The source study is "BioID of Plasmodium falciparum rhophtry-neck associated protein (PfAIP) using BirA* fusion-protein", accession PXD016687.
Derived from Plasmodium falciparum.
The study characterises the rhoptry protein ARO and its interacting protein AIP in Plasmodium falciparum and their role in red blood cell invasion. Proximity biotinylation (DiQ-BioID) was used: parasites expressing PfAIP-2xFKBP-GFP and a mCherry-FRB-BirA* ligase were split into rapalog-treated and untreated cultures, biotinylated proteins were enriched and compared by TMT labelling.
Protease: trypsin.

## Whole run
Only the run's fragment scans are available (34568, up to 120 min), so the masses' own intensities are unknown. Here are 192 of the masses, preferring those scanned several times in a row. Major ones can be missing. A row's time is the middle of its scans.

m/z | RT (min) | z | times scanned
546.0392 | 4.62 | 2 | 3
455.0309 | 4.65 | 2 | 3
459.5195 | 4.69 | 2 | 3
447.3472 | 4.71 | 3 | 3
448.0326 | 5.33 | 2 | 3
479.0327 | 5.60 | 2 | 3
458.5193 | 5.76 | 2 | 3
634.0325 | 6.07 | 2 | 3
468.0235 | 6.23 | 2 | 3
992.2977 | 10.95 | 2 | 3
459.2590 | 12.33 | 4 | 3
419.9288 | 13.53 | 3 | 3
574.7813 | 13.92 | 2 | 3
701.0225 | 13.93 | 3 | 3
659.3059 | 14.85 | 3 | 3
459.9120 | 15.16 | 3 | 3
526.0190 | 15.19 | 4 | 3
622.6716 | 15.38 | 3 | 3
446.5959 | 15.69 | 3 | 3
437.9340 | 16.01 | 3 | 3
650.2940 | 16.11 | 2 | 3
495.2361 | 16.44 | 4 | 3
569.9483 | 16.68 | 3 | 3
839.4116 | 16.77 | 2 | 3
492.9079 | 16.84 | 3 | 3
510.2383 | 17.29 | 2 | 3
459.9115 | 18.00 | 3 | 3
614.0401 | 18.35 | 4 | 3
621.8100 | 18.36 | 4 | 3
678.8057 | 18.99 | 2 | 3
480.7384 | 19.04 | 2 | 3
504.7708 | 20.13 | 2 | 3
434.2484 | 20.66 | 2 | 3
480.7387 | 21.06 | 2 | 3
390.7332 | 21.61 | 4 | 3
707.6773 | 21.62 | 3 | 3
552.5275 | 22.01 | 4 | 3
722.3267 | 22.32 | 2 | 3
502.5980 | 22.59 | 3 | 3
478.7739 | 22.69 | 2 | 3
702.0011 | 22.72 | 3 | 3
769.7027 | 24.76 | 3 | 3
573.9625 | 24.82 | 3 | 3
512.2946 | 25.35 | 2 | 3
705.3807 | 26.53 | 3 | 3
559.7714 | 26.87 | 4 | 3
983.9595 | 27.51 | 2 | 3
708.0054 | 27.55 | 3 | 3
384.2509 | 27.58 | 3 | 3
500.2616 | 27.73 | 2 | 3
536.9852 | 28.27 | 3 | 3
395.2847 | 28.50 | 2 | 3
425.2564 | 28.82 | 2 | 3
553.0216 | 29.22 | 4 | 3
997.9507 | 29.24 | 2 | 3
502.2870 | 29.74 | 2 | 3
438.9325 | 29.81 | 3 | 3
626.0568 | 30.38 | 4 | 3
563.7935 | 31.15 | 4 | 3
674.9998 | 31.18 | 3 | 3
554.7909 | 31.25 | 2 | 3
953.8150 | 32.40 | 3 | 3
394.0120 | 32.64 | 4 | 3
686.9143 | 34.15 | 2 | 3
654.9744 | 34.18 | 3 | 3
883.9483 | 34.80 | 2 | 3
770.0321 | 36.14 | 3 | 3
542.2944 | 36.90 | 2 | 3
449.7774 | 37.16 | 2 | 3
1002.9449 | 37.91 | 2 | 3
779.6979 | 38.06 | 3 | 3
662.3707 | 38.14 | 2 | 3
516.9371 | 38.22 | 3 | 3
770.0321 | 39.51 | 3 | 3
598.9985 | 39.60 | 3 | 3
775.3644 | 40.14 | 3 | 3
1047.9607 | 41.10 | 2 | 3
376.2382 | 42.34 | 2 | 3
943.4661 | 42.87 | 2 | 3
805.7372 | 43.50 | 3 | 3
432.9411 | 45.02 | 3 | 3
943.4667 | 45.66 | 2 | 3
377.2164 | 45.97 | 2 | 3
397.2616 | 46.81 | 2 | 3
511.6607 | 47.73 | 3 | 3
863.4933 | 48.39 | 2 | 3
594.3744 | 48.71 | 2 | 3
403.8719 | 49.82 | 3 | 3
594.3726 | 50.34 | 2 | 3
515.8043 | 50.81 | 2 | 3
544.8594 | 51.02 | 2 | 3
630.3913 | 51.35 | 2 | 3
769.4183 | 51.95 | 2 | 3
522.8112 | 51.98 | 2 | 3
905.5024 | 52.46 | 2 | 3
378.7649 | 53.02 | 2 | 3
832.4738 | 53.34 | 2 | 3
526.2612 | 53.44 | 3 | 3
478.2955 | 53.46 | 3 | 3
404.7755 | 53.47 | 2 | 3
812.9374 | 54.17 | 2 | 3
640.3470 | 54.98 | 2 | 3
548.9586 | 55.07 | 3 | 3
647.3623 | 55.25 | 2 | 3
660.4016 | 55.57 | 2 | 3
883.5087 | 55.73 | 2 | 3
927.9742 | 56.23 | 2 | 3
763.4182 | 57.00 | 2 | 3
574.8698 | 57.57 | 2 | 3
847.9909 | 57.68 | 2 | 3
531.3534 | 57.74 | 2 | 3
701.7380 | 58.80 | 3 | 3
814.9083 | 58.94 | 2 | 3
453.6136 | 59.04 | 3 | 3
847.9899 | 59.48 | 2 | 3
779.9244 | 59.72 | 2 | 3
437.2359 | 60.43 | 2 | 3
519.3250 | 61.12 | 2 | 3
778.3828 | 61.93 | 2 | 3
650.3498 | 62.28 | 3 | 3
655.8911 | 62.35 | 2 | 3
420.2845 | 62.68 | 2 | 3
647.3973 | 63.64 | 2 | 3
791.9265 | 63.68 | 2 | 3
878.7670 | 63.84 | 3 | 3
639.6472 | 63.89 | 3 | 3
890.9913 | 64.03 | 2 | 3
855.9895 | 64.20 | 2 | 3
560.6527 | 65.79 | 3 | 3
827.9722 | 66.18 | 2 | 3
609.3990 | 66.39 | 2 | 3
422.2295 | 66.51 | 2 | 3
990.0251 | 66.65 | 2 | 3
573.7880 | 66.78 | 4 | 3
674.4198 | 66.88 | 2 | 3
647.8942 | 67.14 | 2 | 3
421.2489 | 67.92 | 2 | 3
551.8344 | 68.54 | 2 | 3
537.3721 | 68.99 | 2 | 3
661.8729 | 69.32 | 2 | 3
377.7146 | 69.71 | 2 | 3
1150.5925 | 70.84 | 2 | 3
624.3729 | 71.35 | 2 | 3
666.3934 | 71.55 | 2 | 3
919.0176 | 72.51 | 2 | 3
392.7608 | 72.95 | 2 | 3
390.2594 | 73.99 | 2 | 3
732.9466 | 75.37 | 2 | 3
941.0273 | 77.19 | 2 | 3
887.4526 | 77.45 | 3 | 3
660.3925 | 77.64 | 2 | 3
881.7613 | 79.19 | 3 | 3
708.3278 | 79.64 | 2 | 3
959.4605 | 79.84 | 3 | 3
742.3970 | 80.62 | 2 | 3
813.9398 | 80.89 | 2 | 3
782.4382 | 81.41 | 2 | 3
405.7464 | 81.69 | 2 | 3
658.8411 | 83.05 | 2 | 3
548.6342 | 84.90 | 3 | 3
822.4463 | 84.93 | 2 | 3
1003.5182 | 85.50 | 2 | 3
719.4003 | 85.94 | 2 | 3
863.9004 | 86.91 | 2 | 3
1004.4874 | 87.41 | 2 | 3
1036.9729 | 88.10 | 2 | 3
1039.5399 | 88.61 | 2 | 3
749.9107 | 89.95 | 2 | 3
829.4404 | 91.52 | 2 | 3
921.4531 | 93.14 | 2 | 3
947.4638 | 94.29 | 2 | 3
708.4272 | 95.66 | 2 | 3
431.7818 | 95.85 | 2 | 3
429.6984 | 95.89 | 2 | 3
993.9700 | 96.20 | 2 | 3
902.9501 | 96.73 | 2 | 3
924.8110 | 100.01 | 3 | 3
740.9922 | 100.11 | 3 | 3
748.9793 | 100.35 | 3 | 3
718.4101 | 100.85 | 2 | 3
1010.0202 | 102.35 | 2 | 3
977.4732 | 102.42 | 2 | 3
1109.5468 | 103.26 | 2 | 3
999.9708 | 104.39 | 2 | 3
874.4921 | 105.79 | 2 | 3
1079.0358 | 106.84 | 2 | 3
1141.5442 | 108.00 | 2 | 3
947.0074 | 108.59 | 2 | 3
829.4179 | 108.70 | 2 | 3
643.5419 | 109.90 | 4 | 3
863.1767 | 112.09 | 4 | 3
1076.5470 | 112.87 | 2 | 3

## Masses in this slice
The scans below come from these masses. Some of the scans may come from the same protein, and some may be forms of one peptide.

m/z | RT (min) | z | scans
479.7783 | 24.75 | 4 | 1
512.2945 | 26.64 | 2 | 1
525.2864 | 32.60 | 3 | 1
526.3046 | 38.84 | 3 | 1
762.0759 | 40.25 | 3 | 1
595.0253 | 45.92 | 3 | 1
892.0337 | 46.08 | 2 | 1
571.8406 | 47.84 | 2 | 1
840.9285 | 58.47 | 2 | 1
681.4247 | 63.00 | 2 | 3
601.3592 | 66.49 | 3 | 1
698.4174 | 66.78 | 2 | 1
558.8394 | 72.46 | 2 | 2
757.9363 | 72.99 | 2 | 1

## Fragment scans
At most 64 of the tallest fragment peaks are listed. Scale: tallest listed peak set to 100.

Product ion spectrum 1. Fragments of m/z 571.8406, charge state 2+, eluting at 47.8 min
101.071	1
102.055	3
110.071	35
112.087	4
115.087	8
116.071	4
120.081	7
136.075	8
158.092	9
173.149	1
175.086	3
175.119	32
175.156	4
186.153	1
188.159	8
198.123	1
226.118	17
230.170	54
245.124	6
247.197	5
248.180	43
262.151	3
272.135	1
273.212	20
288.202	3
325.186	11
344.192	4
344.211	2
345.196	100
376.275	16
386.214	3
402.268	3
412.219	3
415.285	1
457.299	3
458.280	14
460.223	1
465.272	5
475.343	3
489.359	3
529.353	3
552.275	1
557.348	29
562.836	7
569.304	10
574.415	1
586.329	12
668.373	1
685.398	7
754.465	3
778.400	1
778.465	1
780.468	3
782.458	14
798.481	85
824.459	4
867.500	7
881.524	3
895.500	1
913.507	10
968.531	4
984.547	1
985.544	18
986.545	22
Fragment assignments: 345.196 -> b1; 798.481 -> y7; 230.170 -> intact tag; 175.119 -> y1; 557.348 -> b3; 226.118 -> PQ internal; 458.280 -> b2; 782.458 -> b5; 586.329 -> y5; 325.186 -> VPQ internal; 569.304 -> y5-NH3; 158.092 -> y1-NH3; 685.398 -> y6; 562.836 -> precursor-H2O++; 245.124 -> y2-NH3; 112.087 -> imm R-NH3; 344.192 -> y3-NH3; 412.219 -> PQVS internal; 881.524 -> b6; 754.465 -> a5; 529.353 -> a3; 780.468 -> y7-H2O; 262.151 -> y2; 101.071 -> imm Q; 198.123 -> PQ-CO internal; 668.373 -> y6-NH3
Potential peptides:
- (tmt)-N(deam)IVPQVSR	very high
Protein: 60S ribosomal protein L3 (PF3D7_1027800, Q8IJC6)

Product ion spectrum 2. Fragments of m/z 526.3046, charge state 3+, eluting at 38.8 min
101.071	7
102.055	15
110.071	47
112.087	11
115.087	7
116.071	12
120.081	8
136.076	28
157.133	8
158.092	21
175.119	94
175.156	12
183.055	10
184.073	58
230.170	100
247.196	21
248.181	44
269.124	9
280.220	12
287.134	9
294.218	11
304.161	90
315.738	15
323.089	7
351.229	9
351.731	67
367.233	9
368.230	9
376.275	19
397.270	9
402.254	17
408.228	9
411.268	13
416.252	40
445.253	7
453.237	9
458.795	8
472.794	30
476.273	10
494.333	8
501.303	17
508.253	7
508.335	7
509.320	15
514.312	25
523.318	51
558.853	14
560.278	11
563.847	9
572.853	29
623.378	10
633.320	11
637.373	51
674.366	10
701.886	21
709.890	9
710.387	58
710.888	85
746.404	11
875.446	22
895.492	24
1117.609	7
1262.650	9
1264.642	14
Fragment assignments: 230.170 -> intact tag; 175.119 -> y1; 304.161 -> y2; 351.731 -> b2++; 637.373 -> b7++; 523.318 -> b5++; 416.252 -> b3++; 472.794 -> b4++; 572.853 -> b6++; 514.312 -> b5-H2O++; 875.446 -> y7; 158.092 -> y1-NH3; 102.055 -> imm E; 294.218 -> b1++; 746.404 -> y6; 112.087 -> imm R-NH3; 633.320 -> y5; 563.847 -> b6-H2O++; 287.134 -> y2-NH3
Potential peptides:
- (tmt)-K(tmt)DELTVEER	very high
Protein: 14-3-3 protein I (14-3-3I, C0H4V6)

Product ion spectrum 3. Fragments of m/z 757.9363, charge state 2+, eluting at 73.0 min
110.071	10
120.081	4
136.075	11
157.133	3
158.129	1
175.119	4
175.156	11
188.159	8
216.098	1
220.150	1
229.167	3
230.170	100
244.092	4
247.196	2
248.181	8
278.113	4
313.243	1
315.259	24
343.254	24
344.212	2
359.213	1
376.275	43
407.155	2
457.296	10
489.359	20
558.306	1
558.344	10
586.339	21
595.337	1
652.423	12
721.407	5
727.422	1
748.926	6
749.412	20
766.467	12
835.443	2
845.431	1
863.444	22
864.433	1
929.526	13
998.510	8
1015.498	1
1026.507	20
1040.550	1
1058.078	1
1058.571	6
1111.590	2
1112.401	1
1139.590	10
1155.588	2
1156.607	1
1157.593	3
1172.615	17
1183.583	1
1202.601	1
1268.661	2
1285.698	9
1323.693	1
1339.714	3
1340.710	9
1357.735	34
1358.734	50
Fragment assignments: 230.170 -> intact tag; 376.275 -> y1; 343.254 -> b1; 315.259 -> a1; 863.444 -> b5; 586.339 -> b3; 1026.507 -> b6; 489.359 -> y2; 1172.615 -> y7; 929.526 -> y5; 652.423 -> y3; 766.467 -> y4; 136.075 -> imm Y; 1139.590 -> b7; 457.296 -> b2; 558.344 -> a3; 998.510 -> a6; 748.926 -> precursor-H2O++; 1058.571 -> y6; 278.113 -> YN internal; 244.092 -> NE internal; 1155.588 -> y7-NH3; 407.155 -> NEY internal; 1111.590 -> a7; 1040.550 -> y6-H2O; 845.431 -> b5-H2O; 216.098 -> NE-CO internal
Potential peptides:
- (tmt)-INEYNYLK(tmt)	very high
Protein: TOG domain-containing protein (PF3D7_1322200, A0A5K1K9E8)

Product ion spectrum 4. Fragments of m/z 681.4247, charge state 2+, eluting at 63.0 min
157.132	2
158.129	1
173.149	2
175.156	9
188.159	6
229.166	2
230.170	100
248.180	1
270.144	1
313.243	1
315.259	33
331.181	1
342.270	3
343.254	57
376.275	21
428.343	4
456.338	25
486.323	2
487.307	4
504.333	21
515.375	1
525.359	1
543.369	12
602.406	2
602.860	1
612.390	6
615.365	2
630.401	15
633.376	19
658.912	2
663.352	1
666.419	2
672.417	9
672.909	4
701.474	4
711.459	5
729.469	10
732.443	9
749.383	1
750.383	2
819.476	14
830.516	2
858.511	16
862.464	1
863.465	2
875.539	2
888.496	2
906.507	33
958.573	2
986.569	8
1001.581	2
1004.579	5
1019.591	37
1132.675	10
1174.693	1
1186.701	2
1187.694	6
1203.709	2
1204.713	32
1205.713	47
Fragment assignments: 230.170 -> intact tag; 343.254 -> b1; 1019.591 -> y7; 315.259 -> a1; 906.507 -> y6; 456.338 -> b2; 504.333 -> y2; 376.275 -> y1; 633.376 -> y3; 858.511 -> b6; 630.401 -> b4; 819.476 -> y5; 543.369 -> b3; 729.469 -> b5; 672.417 -> precursor-H2O++; 732.443 -> y4; 986.569 -> b7; 612.390 -> b4-H2O; 711.459 -> b5-H2O; 428.343 -> a2; 701.474 -> a5; 487.307 -> y2-NH3; 672.909 -> precursor-NH3++; 615.365 -> y3-H2O; 602.406 -> a4; 1001.581 -> y7-H2O; 958.573 -> a7; 888.496 -> y6-H2O; 486.323 -> y2-H2O; 830.516 -> a6; 525.359 -> b3-H2O; 515.375 -> a3
Potential peptides:
- (tmt)-IISSVEQK(tmt)	very high
Protein: 14-3-3 protein I (14-3-3I, C0H4V6)

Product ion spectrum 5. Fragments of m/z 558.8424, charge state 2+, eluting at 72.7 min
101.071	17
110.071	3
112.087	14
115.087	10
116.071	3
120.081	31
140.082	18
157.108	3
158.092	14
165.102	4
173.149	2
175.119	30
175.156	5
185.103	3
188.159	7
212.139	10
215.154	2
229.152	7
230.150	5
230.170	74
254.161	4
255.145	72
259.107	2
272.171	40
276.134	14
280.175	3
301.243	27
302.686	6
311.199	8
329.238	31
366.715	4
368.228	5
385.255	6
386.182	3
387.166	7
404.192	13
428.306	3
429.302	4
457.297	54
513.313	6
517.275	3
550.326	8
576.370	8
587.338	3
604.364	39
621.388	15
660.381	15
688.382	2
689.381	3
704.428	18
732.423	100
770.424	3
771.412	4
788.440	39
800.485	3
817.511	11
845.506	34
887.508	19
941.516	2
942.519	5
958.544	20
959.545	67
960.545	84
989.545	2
Fragment assignments: 732.423 -> b4; 230.170 -> intact tag; 255.145 -> y2-NH3; 457.297 -> b2; 272.171 -> y2; 604.364 -> b3; 788.440 -> y6; 845.506 -> b5; 329.238 -> b1; 120.081 -> imm F; 175.119 -> y1; 301.243 -> a1; 704.428 -> a4; 101.071 -> imm Q; 660.381 -> y5; 158.092 -> y1-NH3; 112.087 -> imm R-NH3; 276.134 -> QF internal; 404.192 -> QFQ internal; 817.511 -> a5; 550.326 -> precursor-NH3++; 576.370 -> a3; 513.313 -> y4; 385.255 -> y3; 368.228 -> y3-NH3; 771.412 -> y6-NH3; 254.161 -> y2-H2O; 429.302 -> a2; 587.338 -> b3-NH3; 157.108 -> y1-H2O; 517.275 -> QFQI internal
Potential peptides:
- (tmt)-VQFQIPR	very high
Protein: 60S ribosomal protein L3 (PF3D7_1027800, Q8IJC6)

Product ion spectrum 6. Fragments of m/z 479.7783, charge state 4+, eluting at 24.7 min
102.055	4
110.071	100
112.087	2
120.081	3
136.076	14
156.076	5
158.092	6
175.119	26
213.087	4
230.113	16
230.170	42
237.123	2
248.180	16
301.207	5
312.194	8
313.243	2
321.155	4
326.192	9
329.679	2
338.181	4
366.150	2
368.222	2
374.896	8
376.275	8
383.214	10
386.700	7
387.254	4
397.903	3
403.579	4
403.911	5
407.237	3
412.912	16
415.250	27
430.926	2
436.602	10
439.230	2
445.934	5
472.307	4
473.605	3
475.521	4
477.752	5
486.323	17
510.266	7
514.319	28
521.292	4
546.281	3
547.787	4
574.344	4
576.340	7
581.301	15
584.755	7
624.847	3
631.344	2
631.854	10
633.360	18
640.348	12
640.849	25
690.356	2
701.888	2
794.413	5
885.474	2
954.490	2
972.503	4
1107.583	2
Fragment assignments: 110.071 -> imm H; 230.170 -> intact tag; 514.319 -> b3; 415.250 -> b2; 175.119 -> y1; 633.360 -> y9++; 486.323 -> a3; 412.912 -> b7+++; 581.301 -> y5; 136.076 -> imm Y; 383.214 -> b5++; 326.192 -> b4++; 374.896 -> b6+++; 510.266 -> y4; 576.340 -> y8++; 158.092 -> y1-NH3; 301.207 -> b1; 445.934 -> b8+++; 794.413 -> y7; 387.254 -> a2; 472.307 -> NK(tmt) internal; 338.181 -> y2; 475.521 -> precursor-NH3++++; 321.155 -> y2-NH3; 624.847 -> y9-NH3++; 112.087 -> imm R-NH3; 439.230 -> y3; 701.888 -> y10++
Potential peptides:
- (tmt)-ANVHNK(tmt)NVAATYR	very high
Protein: 14-3-3 protein I (14-3-3I, C0H4V6)

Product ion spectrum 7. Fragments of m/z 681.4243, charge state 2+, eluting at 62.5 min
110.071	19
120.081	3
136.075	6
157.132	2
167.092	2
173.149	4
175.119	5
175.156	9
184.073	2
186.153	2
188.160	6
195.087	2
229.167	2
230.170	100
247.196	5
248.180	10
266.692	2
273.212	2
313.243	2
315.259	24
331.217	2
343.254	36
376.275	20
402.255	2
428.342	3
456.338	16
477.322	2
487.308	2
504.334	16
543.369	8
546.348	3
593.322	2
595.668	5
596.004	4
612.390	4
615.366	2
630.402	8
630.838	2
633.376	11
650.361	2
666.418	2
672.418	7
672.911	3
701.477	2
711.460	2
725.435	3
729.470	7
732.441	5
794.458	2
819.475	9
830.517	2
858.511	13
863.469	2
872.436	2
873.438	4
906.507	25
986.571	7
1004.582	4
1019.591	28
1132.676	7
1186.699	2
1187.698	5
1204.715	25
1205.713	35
Same precursor as scan 4. Recurring here: that scan's b7, y1, y2, y3, y4, y5, y6 and y7.
Fragment assignments: 230.170 -> intact tag; 343.254 -> b1; 1019.591 -> y7; 906.507 -> y6; 315.259 -> a1; 376.275 -> y1; 456.338 -> b2; 504.334 -> y2; 858.511 -> b6; 633.376 -> y3; 819.475 -> y5; 630.402 -> b4; 543.369 -> b3; 729.470 -> b5; 672.418 -> precursor-H2O++; 986.571 -> b7; 732.441 -> y4; 612.390 -> b4-H2O; 428.342 -> a2; 672.911 -> precursor-NH3++; 487.308 -> y2-NH3; 711.460 -> b5-H2O; 701.477 -> a5; 830.517 -> a6; 615.366 -> y3-H2O
Potential peptides:
- (tmt)-IISSVEQK(tmt)	very high
Protein: 14-3-3 protein I (14-3-3I, C0H4V6)

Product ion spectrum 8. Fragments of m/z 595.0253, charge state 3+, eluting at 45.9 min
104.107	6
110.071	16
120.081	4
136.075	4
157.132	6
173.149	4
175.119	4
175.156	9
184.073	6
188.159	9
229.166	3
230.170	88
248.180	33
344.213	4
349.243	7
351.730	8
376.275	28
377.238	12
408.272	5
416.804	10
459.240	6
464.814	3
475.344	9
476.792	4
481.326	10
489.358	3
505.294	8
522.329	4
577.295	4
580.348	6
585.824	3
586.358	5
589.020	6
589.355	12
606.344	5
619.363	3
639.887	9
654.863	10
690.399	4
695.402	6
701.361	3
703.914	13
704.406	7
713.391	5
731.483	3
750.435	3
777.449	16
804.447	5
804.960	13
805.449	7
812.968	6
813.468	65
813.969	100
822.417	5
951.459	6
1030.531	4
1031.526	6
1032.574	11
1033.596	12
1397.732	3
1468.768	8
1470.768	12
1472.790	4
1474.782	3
Fragment assignments: 230.170 -> intact tag; 376.275 -> y1; 703.914 -> y8++; 589.355 -> precursor-H2O+++ M+1; 377.238 -> b1; 481.326 -> y4++; 416.804 -> y3++; 654.863 -> b7++; 475.344 -> y2; 639.887 -> y7++; 505.294 -> b2; 349.243 -> a1; 589.020 -> precursor-H2O+++; 951.459 -> b6; 822.417 -> b5; 606.344 -> b3; 120.081 -> imm F
Potential peptides:
- (tmt)-FQTSEEK(tmt)VK(tmt)	very high
Protein: 60S ribosomal protein L3 (PF3D7_1027800, Q8IJC6)

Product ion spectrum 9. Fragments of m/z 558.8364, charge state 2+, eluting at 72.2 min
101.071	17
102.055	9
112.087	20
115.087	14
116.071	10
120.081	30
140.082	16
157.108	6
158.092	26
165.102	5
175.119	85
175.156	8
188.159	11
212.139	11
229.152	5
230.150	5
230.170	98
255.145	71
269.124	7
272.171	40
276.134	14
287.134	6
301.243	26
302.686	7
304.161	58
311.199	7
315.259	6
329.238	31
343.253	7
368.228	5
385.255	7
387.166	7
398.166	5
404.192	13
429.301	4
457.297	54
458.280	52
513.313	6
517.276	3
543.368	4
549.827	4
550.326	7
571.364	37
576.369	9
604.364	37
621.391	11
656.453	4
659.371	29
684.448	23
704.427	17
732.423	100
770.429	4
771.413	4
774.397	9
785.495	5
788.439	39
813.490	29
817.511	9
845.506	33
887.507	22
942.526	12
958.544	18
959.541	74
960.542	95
The same precursor as scan 5. Recurring here: that scan's b3, b4, b5, y1, y2, y3, y4 and y6.
Fragment assignments: 732.423 -> b4; 230.170 -> intact tag; 175.119 -> y1; 255.145 -> y2-NH3; 457.297 -> b2; 272.171 -> y2; 788.439 -> y6; 604.364 -> b3; 845.506 -> b5; 329.238 -> b1; 120.081 -> imm F; 301.243 -> a1; 158.092 -> y1-NH3; 112.087 -> imm R-NH3; 704.427 -> a4; 101.071 -> imm Q; 276.134 -> QF internal; 404.192 -> QFQ internal; 817.511 -> a5; 576.369 -> a3; 385.255 -> y3; 550.326 -> precursor-NH3++; 513.313 -> y4; 157.108 -> y1-H2O; 368.228 -> y3-NH3; 771.413 -> y6-NH3; 429.301 -> a2; 517.276 -> QFQI internal
Potential peptides:
- (tmt)-VQFQIPR	high
Protein: 60S ribosomal protein L3 (PF3D7_1027800, Q8IJC6)

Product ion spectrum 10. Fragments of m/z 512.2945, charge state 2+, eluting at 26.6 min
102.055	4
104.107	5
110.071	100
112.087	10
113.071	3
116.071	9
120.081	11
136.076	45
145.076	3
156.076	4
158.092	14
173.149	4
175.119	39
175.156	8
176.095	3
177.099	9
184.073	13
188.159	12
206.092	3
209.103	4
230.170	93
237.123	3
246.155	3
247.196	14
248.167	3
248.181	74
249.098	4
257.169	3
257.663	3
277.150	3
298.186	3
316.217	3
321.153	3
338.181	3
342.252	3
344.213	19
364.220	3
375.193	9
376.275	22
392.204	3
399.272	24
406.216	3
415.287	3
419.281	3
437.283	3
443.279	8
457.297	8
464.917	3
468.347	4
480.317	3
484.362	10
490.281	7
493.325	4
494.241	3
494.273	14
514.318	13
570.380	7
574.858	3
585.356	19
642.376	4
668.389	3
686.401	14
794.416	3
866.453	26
Fragment assignments: 230.170 -> intact tag; 136.076 -> imm Y; 175.119 -> y1; 344.213 -> b1; 585.356 -> b4; 158.092 -> y1-NH3; 686.401 -> b5; 514.318 -> b3; 112.087 -> imm R-NH3; 443.279 -> b2; 321.153 -> y2-NH3; 668.389 -> b5-H2O; 338.181 -> y2; 316.217 -> a1; 415.287 -> a2
Potential peptides:
- (tmt)-NVAATYR	very high
Protein: 14-3-3 protein I (14-3-3I, C0H4V6)

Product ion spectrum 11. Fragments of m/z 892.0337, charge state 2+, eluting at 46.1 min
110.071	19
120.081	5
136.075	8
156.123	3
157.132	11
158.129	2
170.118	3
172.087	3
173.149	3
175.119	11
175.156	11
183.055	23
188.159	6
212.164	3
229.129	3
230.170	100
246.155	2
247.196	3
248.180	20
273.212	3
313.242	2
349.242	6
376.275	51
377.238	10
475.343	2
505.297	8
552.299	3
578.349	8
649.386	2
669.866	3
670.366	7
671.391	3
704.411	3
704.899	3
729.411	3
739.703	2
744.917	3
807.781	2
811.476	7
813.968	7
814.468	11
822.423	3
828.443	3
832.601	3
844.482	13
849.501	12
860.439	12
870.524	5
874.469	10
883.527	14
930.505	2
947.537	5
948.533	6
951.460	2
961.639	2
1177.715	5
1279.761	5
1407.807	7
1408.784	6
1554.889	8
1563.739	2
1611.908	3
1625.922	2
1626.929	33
The same neutral mass as scan 8, at another charge and at about the same time. Recurring here: that scan's b1, b2, b5, b6, y1 and y2.
Fragment assignments: 230.170 -> intact tag; 376.275 -> y1; 377.238 -> b1; 505.297 -> b2; 578.349 -> a3; 349.242 -> a1; 120.081 -> imm F; 1177.715 -> y6; 832.601 -> y3; 822.423 -> b5; 475.343 -> y2; 951.460 -> b6; 961.639 -> y4
Potential peptides:
- (tmt)-FQTSEEK(tmt)VK(tmt)	very high
Protein: 60S ribosomal protein L3 (PF3D7_1027800, Q8IJC6)

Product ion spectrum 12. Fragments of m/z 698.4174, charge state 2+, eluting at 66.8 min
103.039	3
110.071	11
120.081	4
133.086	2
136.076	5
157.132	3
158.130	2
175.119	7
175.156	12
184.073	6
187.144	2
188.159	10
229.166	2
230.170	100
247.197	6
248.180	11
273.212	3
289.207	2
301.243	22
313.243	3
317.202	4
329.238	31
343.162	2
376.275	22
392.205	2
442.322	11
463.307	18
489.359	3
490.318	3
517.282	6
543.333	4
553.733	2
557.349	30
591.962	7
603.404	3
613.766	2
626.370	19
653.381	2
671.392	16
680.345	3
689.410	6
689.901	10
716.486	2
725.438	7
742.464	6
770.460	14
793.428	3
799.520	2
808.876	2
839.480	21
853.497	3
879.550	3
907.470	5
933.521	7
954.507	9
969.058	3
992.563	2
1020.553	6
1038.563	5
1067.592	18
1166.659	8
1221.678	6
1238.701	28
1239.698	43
Fragment assignments: 230.170 -> intact tag; 329.238 -> b1; 557.349 -> b3; 301.243 -> a1; 376.275 -> y1; 839.480 -> y5; 626.370 -> y3; 463.307 -> y2; 1067.592 -> y7; 671.392 -> b4; 770.460 -> b5; 442.322 -> b2; 689.901 -> precursor-NH3++; 954.507 -> y6; 933.521 -> b6; 725.438 -> y4; 742.464 -> a5; 1020.553 -> b7; 689.410 -> precursor-H2O++; 136.076 -> imm Y; 653.381 -> b4-H2O; 343.162 -> LDN internal; 992.563 -> a7
Potential peptides:
- (tmt)-VLDNVYSK(tmt)	very high
Protein: TOG domain-containing protein (PF3D7_1322200, A0A5K1K9E8)

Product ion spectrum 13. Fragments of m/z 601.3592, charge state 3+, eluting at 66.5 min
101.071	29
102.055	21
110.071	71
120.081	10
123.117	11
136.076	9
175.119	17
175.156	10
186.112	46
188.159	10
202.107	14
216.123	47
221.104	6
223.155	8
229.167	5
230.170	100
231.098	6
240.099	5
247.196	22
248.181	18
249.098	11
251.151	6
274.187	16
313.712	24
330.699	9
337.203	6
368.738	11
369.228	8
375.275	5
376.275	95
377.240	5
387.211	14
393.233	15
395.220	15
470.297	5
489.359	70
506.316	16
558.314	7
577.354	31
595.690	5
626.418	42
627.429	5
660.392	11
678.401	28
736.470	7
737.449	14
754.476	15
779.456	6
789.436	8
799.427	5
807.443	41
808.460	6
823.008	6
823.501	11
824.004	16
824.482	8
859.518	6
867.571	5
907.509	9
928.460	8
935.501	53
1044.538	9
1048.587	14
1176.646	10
Fragment assignments: 230.170 -> intact tag; 376.275 -> y1; 110.071 -> imm H; 489.359 -> y2; 935.501 -> b6; 626.418 -> y3; 807.443 -> b5; 577.354 -> b3; 101.071 -> imm Q; 678.401 -> b4; 313.712 -> y3++; 102.055 -> imm E; 506.316 -> b2; 393.233 -> b1; 754.476 -> y4; 1048.587 -> b7; 737.449 -> y4-NH3; 660.392 -> b4-H2O; 1176.646 -> b8; 136.076 -> imm Y; 907.509 -> a6; 369.228 -> y4-NH3++; 789.436 -> b5-H2O; 223.155 -> HI-CO internal; 736.470 -> y4-H2O; 251.151 -> HI internal; 231.098 -> TE internal
Potential peptides:
- (tmt)-YLATEQIQHIK(tmt)	very high
Protein: Dihydrofolate synthase/folylpolyglutamate synthase (dhfs-fpgs, Q9U738)

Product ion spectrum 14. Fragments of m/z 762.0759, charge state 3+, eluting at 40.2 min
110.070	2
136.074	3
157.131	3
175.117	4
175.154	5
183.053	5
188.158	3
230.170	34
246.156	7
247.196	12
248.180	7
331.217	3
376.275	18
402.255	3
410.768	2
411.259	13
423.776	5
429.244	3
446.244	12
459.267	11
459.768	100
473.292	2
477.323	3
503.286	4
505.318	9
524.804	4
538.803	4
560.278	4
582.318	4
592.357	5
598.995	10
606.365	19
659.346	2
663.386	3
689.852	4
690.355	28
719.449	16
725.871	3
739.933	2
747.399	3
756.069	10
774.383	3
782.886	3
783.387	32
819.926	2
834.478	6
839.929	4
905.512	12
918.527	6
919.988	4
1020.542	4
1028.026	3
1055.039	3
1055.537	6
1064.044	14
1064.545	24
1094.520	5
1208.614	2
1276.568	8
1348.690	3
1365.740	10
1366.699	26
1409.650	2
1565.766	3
Fragment assignments: 459.768 -> b4++; 230.170 -> intact tag; 783.387 -> b11++; 690.355 -> b9++; 1366.699 -> y11; 606.365 -> y3; 376.275 -> y1; 719.449 -> y4; 446.244 -> b2; 905.512 -> y6; 756.069 -> precursor-H2O+++; 505.318 -> y2; 834.478 -> y5; 918.527 -> b4; 503.286 -> b5++; 919.988 -> y13++; 582.318 -> b7++; 839.929 -> b12++; 538.803 -> b6++; 1020.542 -> y7; 402.255 -> b3++; 331.217 -> b1; 725.871 -> b10++; 1565.766 -> b11; 774.383 -> b11-H2O++; 473.292 -> DK(tmt) internal; 1208.614 -> y9
Potential peptides:
- (tmt)-TDK(tmt)N(deam)SASTDADITEK(tmt)	very high
Protein: 60S ribosomal protein L3 (PF3D7_1027800, Q8IJC6)

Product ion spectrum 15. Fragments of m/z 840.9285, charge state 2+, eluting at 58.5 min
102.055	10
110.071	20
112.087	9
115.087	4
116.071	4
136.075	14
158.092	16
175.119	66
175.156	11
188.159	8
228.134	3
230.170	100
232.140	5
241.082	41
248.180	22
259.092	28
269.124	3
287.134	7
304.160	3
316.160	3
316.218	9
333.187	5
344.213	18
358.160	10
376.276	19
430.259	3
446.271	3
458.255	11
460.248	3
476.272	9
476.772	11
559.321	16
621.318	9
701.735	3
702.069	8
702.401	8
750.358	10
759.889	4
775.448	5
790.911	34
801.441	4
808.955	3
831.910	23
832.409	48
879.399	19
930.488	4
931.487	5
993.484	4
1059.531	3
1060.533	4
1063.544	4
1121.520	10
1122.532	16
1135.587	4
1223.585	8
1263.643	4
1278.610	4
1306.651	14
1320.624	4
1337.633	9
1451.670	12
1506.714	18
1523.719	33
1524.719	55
Fragment assignments: 230.170 -> intact tag; 175.119 -> y1; 832.409 -> precursor-NH3++ M+1; 831.910 -> precursor-NH3++; 879.399 -> b5; 344.213 -> b1; 1122.532 -> b7 M+1; 158.092 -> y1-NH3; 559.321 -> y5; 136.075 -> imm Y; 458.255 -> b2; 750.358 -> b4; 102.055 -> imm E; 1121.520 -> b7; 112.087 -> imm R-NH3; 316.218 -> a1; 621.318 -> b3; 287.134 -> y2-NH3; 931.487 -> y8 M+1; 930.488 -> y8; 1060.533 -> y9 M+1; 801.441 -> y7; 460.248 -> y4; 1059.531 -> y9; 304.160 -> y2; 430.259 -> a2
Potential peptides:
- (tmt)-NNYEEIEVGVER selected as M+1	very high
Protein: TOG domain-containing protein (PF3D7_1322200, A0A5K1K9E8)

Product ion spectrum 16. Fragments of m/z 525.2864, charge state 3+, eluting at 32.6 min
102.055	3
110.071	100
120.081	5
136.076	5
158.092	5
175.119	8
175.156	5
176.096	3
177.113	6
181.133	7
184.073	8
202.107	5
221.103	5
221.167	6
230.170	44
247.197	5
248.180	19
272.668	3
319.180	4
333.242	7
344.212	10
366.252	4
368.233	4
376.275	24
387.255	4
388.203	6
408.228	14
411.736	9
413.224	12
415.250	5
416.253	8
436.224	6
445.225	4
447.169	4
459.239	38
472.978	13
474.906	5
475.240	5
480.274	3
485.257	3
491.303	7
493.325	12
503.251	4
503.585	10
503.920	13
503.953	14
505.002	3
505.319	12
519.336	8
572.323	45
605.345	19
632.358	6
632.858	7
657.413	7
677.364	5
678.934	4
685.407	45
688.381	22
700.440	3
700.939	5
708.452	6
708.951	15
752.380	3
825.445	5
Fragment assignments: 110.071 -> imm H; 572.323 -> b3; 685.407 -> b4; 230.170 -> intact tag; 459.239 -> b2; 376.275 -> y1; 688.381 -> y4-CH4SO; 605.345 -> y3; 503.953 -> precursor-CH4SO+++; 413.224 -> y5-CH4SO++; 344.212 -> b1; 411.736 -> b5++; 657.413 -> a4; 491.303 -> y2; 825.445 -> y5-CH4SO; 445.225 -> y5++; 485.257 -> b6++; 752.380 -> y4
Potential peptides:
- (tmt)-NDIIHM(ox)NDK(tmt)	very high
Protein: Dihydrofolate synthase/folylpolyglutamate synthase (dhfs-fpgs, Q9U738)

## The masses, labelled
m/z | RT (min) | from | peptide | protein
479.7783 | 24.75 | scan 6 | (tmt)-ANVHNK(tmt)NVAATYR | 14-3-3I
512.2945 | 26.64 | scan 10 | (tmt)-NVAATYR | 14-3-3I
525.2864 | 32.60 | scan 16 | (tmt)-NDIIHM(ox)NDK(tmt) | dhfs-fpgs
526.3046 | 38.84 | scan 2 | (tmt)-K(tmt)DELTVEER | 14-3-3I
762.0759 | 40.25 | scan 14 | (tmt)-TDK(tmt)N(deam)SASTDADITEK(tmt) | 60S ribosomal protein L3 (Q8IJC6)
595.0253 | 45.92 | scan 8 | (tmt)-FQTSEEK(tmt)VK(tmt) | 60S ribosomal protein L3 (Q8IJC6)
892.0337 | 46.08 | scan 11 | (tmt)-FQTSEEK(tmt)VK(tmt) | 60S ribosomal protein L3 (Q8IJC6)
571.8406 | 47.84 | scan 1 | (tmt)-N(deam)IVPQVSR | 60S ribosomal protein L3 (Q8IJC6)
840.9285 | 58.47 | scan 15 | (tmt)-NNYEEIEVGVER selected as M+1 | TOG domain-containing protein (A0A5K1K9E8)
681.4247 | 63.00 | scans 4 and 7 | (tmt)-IISSVEQK(tmt) | 14-3-3I
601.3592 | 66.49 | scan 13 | (tmt)-YLATEQIQHIK(tmt) | dhfs-fpgs
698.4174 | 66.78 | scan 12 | (tmt)-VLDNVYSK(tmt) | TOG domain-containing protein (A0A5K1K9E8)
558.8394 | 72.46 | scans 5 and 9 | (tmt)-VQFQIPR | 60S ribosomal protein L3 (Q8IJC6)
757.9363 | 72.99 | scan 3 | (tmt)-INEYNYLK(tmt) | TOG domain-containing protein (A0A5K1K9E8)

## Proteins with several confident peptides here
- Scans 1, 5, 8, 9, 11 and 14: 4 peptides of 60S ribosomal protein L3 (PF3D7_1027800, Q8IJC6). These scans cover residues 257-263, 286-300, 338-345 and 367-375 of its 386 residues.
- Scans 2, 4, 6, 7 and 10: 4 peptides of 14-3-3 protein I (14-3-3I, C0H4V6). These scans cover residues 46-54, 74-81 and 86-98 of its 262 residues.
- Scans 3, 12 and 15: 3 peptides of TOG domain-containing protein (PF3D7_1322200, A0A5K1K9E8). These scans cover residues 1522-1529, 2461-2472 and 2574-2581 of its 3438 residues.
- Scans 13 and 16: 2 peptides of Dihydrofolate synthase/folylpolyglutamate synthase (dhfs-fpgs, Q9U738). These scans cover residues 12-20 and 319-329 of its 522 residues.